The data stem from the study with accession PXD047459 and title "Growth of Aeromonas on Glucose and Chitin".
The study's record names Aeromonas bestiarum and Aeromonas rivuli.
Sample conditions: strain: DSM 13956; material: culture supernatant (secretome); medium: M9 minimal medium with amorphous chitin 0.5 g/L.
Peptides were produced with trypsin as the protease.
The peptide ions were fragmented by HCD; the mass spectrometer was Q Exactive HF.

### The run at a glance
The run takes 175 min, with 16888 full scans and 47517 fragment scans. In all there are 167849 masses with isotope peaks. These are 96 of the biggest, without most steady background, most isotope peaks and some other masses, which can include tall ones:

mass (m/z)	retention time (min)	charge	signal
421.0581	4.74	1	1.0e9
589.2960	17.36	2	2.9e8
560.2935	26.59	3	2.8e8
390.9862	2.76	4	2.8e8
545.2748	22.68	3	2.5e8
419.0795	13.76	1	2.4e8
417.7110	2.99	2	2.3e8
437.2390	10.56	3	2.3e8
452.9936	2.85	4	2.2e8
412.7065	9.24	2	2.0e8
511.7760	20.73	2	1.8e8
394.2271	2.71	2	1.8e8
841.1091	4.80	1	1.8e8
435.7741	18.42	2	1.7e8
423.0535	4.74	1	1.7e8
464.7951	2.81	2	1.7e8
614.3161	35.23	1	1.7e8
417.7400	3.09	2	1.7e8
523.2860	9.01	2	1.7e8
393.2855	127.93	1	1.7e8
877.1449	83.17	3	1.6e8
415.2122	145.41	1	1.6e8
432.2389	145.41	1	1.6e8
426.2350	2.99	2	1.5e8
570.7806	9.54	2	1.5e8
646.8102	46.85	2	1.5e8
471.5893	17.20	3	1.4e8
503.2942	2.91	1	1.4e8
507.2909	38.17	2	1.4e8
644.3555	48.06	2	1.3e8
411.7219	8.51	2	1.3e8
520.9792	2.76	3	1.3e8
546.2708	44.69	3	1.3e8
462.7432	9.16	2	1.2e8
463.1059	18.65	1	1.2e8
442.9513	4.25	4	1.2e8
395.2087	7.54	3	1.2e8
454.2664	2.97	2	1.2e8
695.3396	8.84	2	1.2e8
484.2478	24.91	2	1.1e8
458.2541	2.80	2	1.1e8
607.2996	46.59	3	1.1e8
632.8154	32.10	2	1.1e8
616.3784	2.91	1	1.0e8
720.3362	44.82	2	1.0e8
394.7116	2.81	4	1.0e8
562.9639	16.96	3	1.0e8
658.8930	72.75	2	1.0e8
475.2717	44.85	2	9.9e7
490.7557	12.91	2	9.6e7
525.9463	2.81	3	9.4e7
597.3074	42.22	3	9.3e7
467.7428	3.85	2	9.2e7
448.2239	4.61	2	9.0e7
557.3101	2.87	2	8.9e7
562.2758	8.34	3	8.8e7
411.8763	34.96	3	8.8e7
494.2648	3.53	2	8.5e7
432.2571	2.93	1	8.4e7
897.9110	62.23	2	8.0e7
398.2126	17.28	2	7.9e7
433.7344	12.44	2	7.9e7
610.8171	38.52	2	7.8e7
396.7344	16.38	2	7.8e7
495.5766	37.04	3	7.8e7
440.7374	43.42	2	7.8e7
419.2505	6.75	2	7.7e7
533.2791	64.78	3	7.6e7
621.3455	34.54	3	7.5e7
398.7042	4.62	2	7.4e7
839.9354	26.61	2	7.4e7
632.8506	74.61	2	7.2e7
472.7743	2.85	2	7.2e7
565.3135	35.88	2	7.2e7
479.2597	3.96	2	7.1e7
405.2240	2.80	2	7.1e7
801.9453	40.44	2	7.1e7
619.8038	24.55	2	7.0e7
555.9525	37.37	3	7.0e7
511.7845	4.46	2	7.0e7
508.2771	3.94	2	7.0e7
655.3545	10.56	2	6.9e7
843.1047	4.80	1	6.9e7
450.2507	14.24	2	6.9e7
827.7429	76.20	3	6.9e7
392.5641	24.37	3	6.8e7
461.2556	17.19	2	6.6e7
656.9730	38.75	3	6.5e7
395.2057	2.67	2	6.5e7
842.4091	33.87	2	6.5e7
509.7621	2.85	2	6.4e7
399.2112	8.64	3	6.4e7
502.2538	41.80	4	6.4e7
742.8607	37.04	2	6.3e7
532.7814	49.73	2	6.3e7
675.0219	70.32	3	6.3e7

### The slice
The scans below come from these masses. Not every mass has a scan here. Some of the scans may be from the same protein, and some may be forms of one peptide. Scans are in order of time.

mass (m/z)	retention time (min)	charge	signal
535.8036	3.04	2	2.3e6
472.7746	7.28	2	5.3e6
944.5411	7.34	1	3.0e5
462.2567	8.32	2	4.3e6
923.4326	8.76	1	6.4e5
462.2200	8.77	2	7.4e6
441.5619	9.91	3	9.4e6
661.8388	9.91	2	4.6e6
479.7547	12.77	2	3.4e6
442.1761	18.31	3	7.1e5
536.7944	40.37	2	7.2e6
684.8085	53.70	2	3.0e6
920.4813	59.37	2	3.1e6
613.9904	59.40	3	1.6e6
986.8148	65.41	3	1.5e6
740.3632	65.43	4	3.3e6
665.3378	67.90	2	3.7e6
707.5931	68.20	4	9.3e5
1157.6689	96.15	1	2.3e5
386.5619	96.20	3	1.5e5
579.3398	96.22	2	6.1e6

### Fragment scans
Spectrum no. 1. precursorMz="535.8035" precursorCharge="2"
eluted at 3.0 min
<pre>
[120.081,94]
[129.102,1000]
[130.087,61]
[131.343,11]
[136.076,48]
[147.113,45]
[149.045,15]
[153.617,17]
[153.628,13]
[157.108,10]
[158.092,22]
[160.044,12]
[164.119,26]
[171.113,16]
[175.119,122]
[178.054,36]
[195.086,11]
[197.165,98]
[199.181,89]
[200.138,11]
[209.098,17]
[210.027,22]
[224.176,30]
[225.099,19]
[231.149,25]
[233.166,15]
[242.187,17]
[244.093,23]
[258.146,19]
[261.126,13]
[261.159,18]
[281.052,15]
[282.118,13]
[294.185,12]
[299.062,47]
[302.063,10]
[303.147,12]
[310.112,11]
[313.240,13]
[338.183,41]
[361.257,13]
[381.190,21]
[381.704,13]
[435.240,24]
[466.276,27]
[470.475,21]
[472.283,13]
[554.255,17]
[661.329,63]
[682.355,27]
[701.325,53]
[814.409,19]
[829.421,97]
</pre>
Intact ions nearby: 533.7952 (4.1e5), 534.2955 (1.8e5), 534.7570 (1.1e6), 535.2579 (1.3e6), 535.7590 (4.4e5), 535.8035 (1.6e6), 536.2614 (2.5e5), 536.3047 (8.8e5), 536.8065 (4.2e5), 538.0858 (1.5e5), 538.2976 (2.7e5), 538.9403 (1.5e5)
Annotated peaks: {"147.113": "y1+ +K", "466.276": "y3+ +YR", "682.355": "y5+ +SE", "829.421": "y6+ +F", "242.187": "b2+ +KI", "129.102": "y1-H2O+", "130.087": "y1-NH3+", "224.176": "b2-H2O+", "361.257": "a3+", "120.081": "Imm-F", "136.076": "Imm-Y"}
Top candidate: KIFSEYRK
Estimated probability: 0.95
Alternatives: none

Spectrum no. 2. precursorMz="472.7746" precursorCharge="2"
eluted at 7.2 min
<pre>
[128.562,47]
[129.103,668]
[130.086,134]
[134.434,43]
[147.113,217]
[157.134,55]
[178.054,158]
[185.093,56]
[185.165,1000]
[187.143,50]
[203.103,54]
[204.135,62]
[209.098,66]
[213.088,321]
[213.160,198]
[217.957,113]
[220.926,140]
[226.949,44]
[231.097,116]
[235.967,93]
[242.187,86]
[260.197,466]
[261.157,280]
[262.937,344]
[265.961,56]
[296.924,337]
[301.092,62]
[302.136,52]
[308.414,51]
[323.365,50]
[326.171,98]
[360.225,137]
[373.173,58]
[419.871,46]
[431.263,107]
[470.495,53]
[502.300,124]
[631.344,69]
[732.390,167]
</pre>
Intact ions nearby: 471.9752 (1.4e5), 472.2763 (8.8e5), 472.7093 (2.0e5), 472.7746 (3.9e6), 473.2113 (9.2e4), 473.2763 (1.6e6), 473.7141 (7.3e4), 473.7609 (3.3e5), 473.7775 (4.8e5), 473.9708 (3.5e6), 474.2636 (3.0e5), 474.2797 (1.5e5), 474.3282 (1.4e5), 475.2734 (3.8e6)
Annotated peaks: {"147.113": "y1+ +K", "204.135": "y2+ +G", "261.157": "y3+ +G", "360.225": "y4+ +V", "431.263": "y5+ +A", "502.300": "y6+ +A", "631.344": "y7+ +E", "732.390": "y8+ +T", "213.160": "b2+ +VL", "129.103": "y1-H2O+", "130.086": "y1-NH3+", "185.165": "a2+", "302.136": "internal-TEA", "373.173": "internal-TEAA"}
Top candidate: VLTEAAVGGK
Estimated probability: 0.99
Alternatives: none

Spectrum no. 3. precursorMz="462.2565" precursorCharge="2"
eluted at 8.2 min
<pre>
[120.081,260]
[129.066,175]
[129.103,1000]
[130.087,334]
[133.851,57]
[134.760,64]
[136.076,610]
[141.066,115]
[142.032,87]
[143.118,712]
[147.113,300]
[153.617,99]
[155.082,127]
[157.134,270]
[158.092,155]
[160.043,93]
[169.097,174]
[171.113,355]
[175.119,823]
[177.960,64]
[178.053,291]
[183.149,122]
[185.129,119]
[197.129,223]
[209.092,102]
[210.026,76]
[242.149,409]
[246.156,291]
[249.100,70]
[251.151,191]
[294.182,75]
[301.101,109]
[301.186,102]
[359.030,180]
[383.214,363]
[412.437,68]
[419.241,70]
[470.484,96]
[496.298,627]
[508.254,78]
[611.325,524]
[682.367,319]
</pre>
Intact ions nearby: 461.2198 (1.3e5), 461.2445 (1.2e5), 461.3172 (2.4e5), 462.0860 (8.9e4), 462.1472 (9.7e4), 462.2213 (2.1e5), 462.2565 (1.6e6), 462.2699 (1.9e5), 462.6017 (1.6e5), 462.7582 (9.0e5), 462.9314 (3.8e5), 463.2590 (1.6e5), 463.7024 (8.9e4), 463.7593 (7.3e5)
Annotated peaks: {"175.119": "y1+ +R", "246.156": "y2+ +A", "383.214": "y3+ +H", "496.298": "y4+ +L", "611.325": "y5+ +D", "682.367": "y6+ +A", "129.066": "b2+ +AG", "242.149": "b3+ +L", "158.092": "y1-NH3+"}
Top candidate: AGLADLHAR
Estimated probability: 0.99
Alternatives: none

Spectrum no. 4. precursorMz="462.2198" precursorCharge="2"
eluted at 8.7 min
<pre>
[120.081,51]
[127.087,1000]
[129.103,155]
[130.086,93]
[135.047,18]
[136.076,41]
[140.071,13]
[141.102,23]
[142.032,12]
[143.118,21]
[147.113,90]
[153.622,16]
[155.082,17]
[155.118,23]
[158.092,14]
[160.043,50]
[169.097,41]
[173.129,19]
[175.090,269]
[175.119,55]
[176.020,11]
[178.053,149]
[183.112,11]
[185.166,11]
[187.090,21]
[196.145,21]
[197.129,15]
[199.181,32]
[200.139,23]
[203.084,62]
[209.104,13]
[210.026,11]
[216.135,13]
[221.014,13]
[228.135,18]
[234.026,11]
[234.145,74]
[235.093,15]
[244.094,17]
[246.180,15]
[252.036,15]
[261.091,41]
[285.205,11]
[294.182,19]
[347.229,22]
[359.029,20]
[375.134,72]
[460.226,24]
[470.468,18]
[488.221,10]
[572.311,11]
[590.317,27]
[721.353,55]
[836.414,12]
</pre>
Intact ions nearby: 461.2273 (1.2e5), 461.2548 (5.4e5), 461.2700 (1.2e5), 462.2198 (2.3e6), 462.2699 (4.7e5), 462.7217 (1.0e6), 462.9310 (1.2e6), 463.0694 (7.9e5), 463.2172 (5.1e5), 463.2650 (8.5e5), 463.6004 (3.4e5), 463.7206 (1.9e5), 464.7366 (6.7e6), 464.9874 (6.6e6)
Annotated peaks: {"147.113": "y1+ +K", "234.145": "y2+ +S", "347.229": "y3+ +L", "590.317": "y5+ +EN", "721.353": "y6+ +M", "203.084": "b2+ +AM", "129.103": "y1-H2O+", "130.086": "y1-NH3+", "216.135": "y2-H2O+", "175.090": "a2+", "375.134": "internal-MEN", "488.221": "internal-MENL"}
Top candidate: AMMENLSK
Estimated probability: 0.85
Alternatives: none

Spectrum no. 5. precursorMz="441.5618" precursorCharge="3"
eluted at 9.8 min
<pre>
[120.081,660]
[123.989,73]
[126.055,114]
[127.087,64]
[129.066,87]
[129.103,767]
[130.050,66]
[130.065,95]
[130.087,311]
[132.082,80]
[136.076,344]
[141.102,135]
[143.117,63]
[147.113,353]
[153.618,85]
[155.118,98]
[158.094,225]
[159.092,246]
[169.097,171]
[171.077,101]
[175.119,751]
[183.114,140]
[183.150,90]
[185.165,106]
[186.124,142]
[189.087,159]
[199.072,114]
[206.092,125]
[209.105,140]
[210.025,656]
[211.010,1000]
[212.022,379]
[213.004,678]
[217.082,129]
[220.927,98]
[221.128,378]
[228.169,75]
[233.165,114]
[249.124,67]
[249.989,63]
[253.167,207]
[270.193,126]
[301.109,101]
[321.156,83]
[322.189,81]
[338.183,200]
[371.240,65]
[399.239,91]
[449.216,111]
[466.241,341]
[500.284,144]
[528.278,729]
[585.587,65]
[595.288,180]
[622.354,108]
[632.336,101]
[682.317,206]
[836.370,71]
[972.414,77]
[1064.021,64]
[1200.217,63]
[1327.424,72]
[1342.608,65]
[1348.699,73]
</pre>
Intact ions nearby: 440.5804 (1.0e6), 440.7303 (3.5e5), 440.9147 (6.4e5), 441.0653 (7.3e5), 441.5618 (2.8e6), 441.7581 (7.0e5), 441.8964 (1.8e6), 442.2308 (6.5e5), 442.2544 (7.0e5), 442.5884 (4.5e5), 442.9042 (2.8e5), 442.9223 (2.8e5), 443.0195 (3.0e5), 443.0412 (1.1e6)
Annotated peaks: {"175.119": "y1+ +R", "338.183": "y2+ +Y", "466.241": "y3+ +Q", "595.288": "y4+ +E", "682.317": "y5+ +S", "270.193": "b2+ +LR", "399.239": "b3+ +E", "528.278": "b4+ +E", "158.094": "y1-NH3+", "321.156": "y2-NH3+", "449.216": "y3-NH3+", "253.167": "b2-NH3+", "127.087": "b2-NH3++", "371.240": "a3+", "500.284": "a4+", "136.076": "Imm-Y"}
Top candidate: LREEISEQYR
Estimated probability: 0.99
Alternatives: none

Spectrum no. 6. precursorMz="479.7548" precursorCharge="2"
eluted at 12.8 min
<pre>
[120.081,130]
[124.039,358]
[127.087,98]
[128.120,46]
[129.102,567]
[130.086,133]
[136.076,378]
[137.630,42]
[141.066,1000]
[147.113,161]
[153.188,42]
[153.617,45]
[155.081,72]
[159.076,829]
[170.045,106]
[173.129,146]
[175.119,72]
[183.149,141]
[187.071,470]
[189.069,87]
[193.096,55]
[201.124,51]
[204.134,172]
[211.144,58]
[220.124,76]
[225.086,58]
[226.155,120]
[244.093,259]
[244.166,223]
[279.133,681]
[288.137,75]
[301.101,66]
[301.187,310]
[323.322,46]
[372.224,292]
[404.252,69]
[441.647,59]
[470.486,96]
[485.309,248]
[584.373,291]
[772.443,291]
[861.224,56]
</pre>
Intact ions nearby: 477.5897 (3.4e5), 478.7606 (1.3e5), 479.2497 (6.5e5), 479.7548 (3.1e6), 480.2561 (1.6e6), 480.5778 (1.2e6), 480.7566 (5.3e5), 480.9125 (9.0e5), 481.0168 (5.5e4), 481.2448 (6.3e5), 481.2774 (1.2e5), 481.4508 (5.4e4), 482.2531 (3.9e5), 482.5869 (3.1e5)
Annotated peaks: {"147.113": "y1+ +K", "244.166": "y2+ +P", "301.187": "y3+ +G", "372.224": "y4+ +A", "485.309": "y5+ +L", "584.373": "y6+ +V", "772.443": "y8+ +GM", "187.071": "b2+ +GE", "244.093": "b3+ +G", "129.102": "y1-H2O+", "130.086": "y1-NH3+", "226.155": "y2-H2O+", "159.076": "a2+", "127.087": "internal-GP-CO", "155.081": "internal-GP", "189.069": "internal-GM", "288.137": "internal-GMV"}
Top candidate: GEGMVLAGPK
Estimated probability: 0.99
Alternatives: none

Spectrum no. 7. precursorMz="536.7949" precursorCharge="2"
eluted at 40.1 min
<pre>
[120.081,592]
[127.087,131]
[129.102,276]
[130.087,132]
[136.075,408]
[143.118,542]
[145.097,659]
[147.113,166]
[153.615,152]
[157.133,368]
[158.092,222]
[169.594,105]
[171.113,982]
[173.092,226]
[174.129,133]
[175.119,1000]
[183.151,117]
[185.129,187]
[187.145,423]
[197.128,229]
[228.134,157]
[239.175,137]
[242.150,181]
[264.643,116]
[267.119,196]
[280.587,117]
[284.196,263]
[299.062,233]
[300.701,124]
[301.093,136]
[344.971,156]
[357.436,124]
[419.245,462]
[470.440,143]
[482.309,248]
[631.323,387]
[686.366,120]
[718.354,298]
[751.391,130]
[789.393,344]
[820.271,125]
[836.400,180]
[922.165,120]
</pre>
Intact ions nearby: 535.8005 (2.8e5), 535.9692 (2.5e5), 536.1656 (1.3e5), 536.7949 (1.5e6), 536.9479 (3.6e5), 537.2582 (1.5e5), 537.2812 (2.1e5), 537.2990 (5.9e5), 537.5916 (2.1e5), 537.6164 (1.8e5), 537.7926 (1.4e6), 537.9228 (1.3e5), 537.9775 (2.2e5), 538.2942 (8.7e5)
Annotated peaks: {"175.119": "y1+ +R", "419.245": "y3+ +MI", "631.323": "y5+ +PD", "718.354": "y6+ +S", "789.393": "y7+ +A", "171.113": "b2+ +IG", "284.196": "b3+ +L", "158.092": "y1-NH3+", "143.118": "a2+", "242.150": "internal-GLA"}
Top candidate: IGLASPDMIR
Estimated probability: 0.99
Alternatives: none

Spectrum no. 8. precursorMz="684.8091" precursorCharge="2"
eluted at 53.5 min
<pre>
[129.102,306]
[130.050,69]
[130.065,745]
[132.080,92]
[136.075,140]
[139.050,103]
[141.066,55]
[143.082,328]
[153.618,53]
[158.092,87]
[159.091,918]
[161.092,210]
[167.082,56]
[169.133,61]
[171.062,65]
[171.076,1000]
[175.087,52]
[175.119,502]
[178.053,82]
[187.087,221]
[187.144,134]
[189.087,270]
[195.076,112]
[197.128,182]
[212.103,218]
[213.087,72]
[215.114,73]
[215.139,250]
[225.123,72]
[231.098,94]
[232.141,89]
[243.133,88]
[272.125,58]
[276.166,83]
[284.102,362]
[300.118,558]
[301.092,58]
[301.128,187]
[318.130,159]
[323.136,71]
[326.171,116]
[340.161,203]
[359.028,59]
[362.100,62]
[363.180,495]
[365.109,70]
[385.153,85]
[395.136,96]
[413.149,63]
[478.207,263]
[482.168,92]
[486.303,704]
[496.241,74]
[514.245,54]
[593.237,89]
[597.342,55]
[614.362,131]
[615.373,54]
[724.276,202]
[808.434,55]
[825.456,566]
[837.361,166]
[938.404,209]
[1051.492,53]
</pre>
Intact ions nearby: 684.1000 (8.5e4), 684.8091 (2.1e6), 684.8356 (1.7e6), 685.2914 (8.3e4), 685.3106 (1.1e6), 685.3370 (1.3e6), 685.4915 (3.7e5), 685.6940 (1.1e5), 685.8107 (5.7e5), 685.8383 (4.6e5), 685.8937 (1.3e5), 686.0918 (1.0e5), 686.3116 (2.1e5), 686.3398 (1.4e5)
Annotated peaks: {"175.119": "y1+ +R", "232.141": "y2+ +G", "363.180": "y3+ +M", "478.207": "y4+ +D", "593.237": "y5+ +D", "724.276": "y6+ +M", "837.361": "y7+ +I", "938.404": "y8+ +T", "1051.492": "y9+ +L", "189.087": "b2+ +ST", "318.130": "b3+ +E", "158.092": "y1-NH3+", "215.114": "y2-NH3+", "171.076": "b2-H2O+", "300.118": "b3-H2O+", "161.092": "a2+", "362.100": "internal-MDD"}
Top candidate: STELTIMDDMGR
Estimated probability: 0.99
Alternatives: none

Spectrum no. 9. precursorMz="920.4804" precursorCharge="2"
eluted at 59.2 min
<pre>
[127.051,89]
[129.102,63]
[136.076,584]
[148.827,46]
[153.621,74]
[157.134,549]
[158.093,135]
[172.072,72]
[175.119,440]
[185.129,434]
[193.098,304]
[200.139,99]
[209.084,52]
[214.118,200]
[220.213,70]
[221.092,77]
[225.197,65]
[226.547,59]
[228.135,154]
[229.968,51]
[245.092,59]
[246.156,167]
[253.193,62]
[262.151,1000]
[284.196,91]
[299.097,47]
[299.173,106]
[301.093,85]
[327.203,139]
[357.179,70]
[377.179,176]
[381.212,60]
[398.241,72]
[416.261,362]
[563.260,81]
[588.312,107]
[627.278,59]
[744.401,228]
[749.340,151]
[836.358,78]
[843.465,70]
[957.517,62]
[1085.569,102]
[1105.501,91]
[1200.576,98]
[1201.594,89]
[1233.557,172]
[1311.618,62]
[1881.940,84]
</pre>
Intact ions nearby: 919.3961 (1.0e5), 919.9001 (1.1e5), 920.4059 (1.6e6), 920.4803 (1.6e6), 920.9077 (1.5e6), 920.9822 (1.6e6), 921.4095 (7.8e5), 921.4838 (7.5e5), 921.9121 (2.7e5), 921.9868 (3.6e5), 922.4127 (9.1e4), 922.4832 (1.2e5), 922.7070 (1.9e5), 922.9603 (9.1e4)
Annotated peaks: {"175.119": "y1+ +R", "246.156": "y2+ +A", "416.261": "y4+ +AV", "588.312": "y6+ +GD", "744.401": "y8+ +GV", "843.465": "y9+ +V", "957.517": "y10+ +N", "1085.569": "y12+ +GA", "1200.576": "y13+ +D", "185.129": "b2+ +AI", "284.196": "b3+ +V", "398.241": "b4+ +N", "158.093": "y1-NH3+", "1311.618": "y14-H2O+", "381.212": "b4-NH3+", "157.134": "a2+", "214.118": "internal-GVG", "327.203": "internal-IVN", "357.179": "internal-NLE"}
Top candidate: AIVNLEDGANVGVGDAVAR
Estimated probability: 0.99
Alternatives: none

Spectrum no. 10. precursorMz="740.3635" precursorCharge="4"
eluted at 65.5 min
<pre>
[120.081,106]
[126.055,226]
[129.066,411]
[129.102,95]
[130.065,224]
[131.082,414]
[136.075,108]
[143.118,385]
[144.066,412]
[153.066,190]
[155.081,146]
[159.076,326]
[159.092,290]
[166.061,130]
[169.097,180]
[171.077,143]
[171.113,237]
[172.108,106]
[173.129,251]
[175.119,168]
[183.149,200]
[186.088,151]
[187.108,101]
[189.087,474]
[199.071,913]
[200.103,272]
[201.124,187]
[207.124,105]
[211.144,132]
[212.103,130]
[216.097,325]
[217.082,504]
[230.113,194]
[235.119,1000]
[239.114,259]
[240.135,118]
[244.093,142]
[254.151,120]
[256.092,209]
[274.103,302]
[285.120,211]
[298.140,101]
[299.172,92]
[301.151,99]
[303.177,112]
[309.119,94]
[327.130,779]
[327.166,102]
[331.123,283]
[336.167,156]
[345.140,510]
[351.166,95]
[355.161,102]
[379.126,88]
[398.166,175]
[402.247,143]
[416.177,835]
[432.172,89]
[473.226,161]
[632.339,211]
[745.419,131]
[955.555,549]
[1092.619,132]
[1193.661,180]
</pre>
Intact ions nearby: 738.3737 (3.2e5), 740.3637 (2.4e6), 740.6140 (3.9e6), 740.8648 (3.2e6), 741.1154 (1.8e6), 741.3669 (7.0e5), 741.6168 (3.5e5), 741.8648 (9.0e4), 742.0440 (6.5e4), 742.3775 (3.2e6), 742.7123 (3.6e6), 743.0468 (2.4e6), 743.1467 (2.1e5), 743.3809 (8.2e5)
Annotated peaks: {"175.119": "y1+ +R", "303.177": "y3+ +AG", "402.247": "y4+ +V", "632.339": "y6+ +TE", "745.419": "y7+ +I", "955.555": "y9+ +PI", "1092.619": "y10+ +H", "1193.661": "y11+ +T", "217.082": "b2+ +DT", "345.140": "b3+ +Q", "416.177": "b4+ +A", "199.071": "b2-H2O+", "327.130": "b3-H2O+", "398.166": "b4-H2O+", "189.087": "a2+", "216.097": "internal-SAG", "244.093": "internal-AGD", "256.092": "internal-GDT-H2O", "274.103": "internal-GDT", "299.172": "internal-QAV", "301.151": "internal-TQA", "331.123": "internal-SAGD", "336.167": "internal-PHT", "473.226": "internal-PHTH", "159.092": "Imm-W"}
Top candidate: DTQAVSAGDTVANWDPHTHPIITEVAGR
Estimated probability: 0.90
Alternatives: none

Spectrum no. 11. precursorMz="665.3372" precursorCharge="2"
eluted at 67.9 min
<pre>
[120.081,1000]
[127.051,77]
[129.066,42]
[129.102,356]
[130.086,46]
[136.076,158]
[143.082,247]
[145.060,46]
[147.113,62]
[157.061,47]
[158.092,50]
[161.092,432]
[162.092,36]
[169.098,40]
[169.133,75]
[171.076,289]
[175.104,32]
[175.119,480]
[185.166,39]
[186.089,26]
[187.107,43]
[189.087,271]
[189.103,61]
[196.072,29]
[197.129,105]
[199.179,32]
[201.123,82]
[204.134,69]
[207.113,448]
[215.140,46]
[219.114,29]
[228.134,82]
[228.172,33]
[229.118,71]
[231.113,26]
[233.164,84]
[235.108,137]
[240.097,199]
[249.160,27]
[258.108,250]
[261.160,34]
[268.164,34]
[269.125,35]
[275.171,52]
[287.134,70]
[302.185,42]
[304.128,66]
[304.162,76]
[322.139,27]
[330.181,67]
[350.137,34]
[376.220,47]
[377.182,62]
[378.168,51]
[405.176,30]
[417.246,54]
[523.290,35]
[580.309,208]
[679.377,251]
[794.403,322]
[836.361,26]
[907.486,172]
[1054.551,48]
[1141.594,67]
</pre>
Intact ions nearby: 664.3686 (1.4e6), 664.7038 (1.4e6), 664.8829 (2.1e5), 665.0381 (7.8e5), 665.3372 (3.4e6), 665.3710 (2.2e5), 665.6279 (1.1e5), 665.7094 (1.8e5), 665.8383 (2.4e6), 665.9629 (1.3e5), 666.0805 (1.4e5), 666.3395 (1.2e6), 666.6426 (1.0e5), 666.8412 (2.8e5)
Annotated peaks: {"175.119": "y1+ +R", "304.162": "y2+ +E", "417.246": "y3+ +I", "580.309": "y4+ +Y", "679.377": "y5+ +V", "794.403": "y6+ +D", "907.486": "y7+ +L", "1054.551": "y8+ +F", "1141.594": "y9+ +S", "189.087": "b2+ +TS", "158.092": "y1-NH3+", "287.134": "y2-NH3+", "171.076": "b2-H2O+", "258.108": "b3-H2O+", "405.176": "b4-H2O+", "161.092": "a2+", "201.123": "internal-LD-CO", "207.113": "internal-SF-CO", "229.118": "internal-LD", "233.164": "internal-FL-CO", "235.108": "internal-SF", "261.160": "internal-FL", "304.128": "internal-SSF-H2O", "322.139": "internal-SSF", "376.220": "internal-VYI", "378.168": "internal-DVY", "120.081": "Imm-F", "136.076": "Imm-Y"}
Top candidate: TSSFLDVYIER
Estimated probability: 0.99
Alternatives: none

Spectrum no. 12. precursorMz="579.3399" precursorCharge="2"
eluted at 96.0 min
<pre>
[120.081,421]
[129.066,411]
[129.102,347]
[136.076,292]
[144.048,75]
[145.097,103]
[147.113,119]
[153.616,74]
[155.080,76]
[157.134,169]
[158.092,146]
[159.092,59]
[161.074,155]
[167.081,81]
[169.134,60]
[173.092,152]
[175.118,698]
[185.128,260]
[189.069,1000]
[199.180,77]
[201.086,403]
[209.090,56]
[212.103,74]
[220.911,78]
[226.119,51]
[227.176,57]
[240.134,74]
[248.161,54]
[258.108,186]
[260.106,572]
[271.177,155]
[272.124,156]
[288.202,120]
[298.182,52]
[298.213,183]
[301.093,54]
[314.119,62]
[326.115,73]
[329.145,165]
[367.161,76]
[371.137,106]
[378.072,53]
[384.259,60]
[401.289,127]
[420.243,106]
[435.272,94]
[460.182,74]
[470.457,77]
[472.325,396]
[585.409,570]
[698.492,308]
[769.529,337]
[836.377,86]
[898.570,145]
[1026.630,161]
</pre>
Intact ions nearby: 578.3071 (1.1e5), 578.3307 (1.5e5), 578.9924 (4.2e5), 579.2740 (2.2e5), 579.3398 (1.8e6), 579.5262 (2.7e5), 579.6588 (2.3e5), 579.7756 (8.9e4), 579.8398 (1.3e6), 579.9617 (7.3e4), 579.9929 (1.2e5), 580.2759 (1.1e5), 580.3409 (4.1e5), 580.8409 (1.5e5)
Annotated peaks: {"175.118": "y1+ +R", "288.202": "y2+ +L", "401.289": "y3+ +L", "472.325": "y4+ +A", "585.409": "y5+ +L", "698.492": "y6+ +I", "769.529": "y7+ +A", "898.570": "y8+ +E", "1026.630": "y10+ +GA", "189.069": "b2+ +MG", "260.106": "b3+ +A", "460.182": "b5+ +EA", "158.092": "y1-NH3+", "271.177": "y2-NH3+", "384.259": "y3-NH3+", "371.137": "b4-H2O+", "161.074": "a2+", "129.066": "internal-GA", "157.134": "internal-AI-CO", "173.092": "internal-AE-CO", "185.128": "internal-AI", "199.180": "internal-IL-CO", "201.086": "internal-AE", "227.176": "internal-IL", "258.108": "internal-GAE", "272.124": "internal-AEA", "298.213": "internal-AIL", "329.145": "internal-GAEA"}
Top candidate: MGAEAILALLR
Estimated probability: 0.99
Alternatives: none

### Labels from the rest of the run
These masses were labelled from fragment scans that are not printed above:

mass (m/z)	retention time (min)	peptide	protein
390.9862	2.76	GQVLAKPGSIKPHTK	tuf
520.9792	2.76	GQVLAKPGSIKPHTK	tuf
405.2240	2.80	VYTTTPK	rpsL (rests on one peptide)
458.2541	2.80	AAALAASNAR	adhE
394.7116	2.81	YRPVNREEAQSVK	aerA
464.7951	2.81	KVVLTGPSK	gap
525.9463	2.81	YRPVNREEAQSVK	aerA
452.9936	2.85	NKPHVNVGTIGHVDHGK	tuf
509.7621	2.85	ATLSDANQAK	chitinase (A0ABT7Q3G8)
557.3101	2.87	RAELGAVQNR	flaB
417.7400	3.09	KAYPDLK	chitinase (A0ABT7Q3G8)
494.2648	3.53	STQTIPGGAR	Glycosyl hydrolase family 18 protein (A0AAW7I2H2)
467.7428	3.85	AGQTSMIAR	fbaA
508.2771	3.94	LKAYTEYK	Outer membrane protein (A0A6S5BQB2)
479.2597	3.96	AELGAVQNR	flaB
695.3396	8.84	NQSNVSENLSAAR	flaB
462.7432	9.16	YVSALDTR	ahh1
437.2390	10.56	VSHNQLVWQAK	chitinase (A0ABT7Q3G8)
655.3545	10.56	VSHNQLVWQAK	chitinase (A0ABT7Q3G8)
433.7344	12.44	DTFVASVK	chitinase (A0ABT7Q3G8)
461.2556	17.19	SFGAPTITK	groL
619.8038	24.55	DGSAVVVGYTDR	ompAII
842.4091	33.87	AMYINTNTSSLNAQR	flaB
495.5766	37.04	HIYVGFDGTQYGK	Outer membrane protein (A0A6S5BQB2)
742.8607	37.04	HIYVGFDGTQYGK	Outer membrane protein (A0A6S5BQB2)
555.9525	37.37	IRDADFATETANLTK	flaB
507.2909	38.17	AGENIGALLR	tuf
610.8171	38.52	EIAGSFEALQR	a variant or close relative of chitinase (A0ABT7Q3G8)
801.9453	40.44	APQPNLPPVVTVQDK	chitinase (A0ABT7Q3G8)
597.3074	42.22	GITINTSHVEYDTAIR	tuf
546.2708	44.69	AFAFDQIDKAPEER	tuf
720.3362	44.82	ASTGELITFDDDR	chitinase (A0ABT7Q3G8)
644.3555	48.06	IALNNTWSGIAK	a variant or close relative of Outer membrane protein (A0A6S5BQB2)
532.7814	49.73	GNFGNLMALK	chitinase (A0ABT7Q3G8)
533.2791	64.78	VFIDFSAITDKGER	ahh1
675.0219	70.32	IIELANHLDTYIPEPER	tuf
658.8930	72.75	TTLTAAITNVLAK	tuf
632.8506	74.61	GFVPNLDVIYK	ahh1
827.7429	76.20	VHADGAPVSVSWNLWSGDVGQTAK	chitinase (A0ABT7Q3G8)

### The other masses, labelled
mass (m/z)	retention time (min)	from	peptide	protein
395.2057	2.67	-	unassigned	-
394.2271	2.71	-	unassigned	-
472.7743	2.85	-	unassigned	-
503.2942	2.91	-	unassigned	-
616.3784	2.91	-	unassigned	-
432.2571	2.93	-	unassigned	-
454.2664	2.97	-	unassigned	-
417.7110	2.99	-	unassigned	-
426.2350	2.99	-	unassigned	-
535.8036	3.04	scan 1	KIFSEYRK	pflB
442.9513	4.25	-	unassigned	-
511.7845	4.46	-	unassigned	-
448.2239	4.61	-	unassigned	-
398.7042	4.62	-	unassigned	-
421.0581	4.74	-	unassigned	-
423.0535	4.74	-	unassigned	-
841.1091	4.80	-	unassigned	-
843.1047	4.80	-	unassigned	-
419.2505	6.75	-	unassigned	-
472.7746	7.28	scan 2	VLTEAAVGGK	rpoC
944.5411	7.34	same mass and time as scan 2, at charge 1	VLTEAAVGGK	rpoC
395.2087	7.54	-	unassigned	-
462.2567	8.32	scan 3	AGLADLHAR	rpoC
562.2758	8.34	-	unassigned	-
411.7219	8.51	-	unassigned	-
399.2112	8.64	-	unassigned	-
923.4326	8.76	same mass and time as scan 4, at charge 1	AMMENLSK	rpoC
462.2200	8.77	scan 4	AMMENLSK	rpoC
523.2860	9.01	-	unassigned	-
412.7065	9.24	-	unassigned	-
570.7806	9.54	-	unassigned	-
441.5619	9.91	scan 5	LREEISEQYR	pflB
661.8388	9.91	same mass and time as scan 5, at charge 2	LREEISEQYR	pflB
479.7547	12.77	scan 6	GEGMVLAGPK	rpoC
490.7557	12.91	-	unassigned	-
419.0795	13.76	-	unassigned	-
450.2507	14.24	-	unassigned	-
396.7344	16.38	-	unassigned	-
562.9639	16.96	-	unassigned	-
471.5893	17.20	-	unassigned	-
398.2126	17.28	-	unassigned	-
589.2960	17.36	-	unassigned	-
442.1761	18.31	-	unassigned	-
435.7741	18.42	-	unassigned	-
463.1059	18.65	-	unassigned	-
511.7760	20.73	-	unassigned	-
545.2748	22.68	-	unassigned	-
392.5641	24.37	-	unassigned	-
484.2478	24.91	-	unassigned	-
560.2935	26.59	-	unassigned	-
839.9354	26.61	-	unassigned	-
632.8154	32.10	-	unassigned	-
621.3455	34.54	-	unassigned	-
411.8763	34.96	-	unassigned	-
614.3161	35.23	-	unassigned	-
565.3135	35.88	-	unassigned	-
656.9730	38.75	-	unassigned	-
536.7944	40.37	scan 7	IGLASPDMIR	rpoC
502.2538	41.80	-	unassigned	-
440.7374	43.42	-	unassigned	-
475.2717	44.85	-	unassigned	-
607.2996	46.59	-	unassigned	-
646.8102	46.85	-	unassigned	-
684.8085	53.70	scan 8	STELTIMDDMGR	rpoC
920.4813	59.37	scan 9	AIVNLEDGANVGVGDAVAR	rpoC
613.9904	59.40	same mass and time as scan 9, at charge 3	AIVNLEDGANVGVGDAVAR	rpoC
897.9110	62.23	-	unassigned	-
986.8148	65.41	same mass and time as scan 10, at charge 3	DTQAVSAGDTVANWDPHTHPIITEVAGR	rpoC
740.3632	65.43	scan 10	DTQAVSAGDTVANWDPHTHPIITEVAGR	rpoC
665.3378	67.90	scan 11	TSSFLDVYIER	pflB
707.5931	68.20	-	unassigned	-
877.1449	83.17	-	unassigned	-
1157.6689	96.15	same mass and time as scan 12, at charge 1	MGAEAILALLR	rpoC
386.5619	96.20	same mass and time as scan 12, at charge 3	MGAEAILALLR	rpoC
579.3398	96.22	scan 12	MGAEAILALLR	rpoC
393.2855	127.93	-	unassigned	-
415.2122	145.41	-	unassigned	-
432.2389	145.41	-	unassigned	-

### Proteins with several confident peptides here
- Scans 1, 5 and 11: 3 peptides of Formate acetyltransferase (pflB, A0ABT7Q231, Aeromonas bestiarum). These scans cover residues 138-145, 222-231 and 282-292 of its 762 residues.
- Scans 2, 3, 4, 6, 7, 8, 9, 10 and 12: 9 peptides of DNA-directed RNA polymerase subunit beta' (rpoC, A0AAP4N1S4, Aeromonas bestiarum). These scans cover residues 22-31, 180-190, 522-531, 539-547, 722-729, 1006-1017, 1034-1061, 1132-1150 and 1358-1367 of its 1434 residues.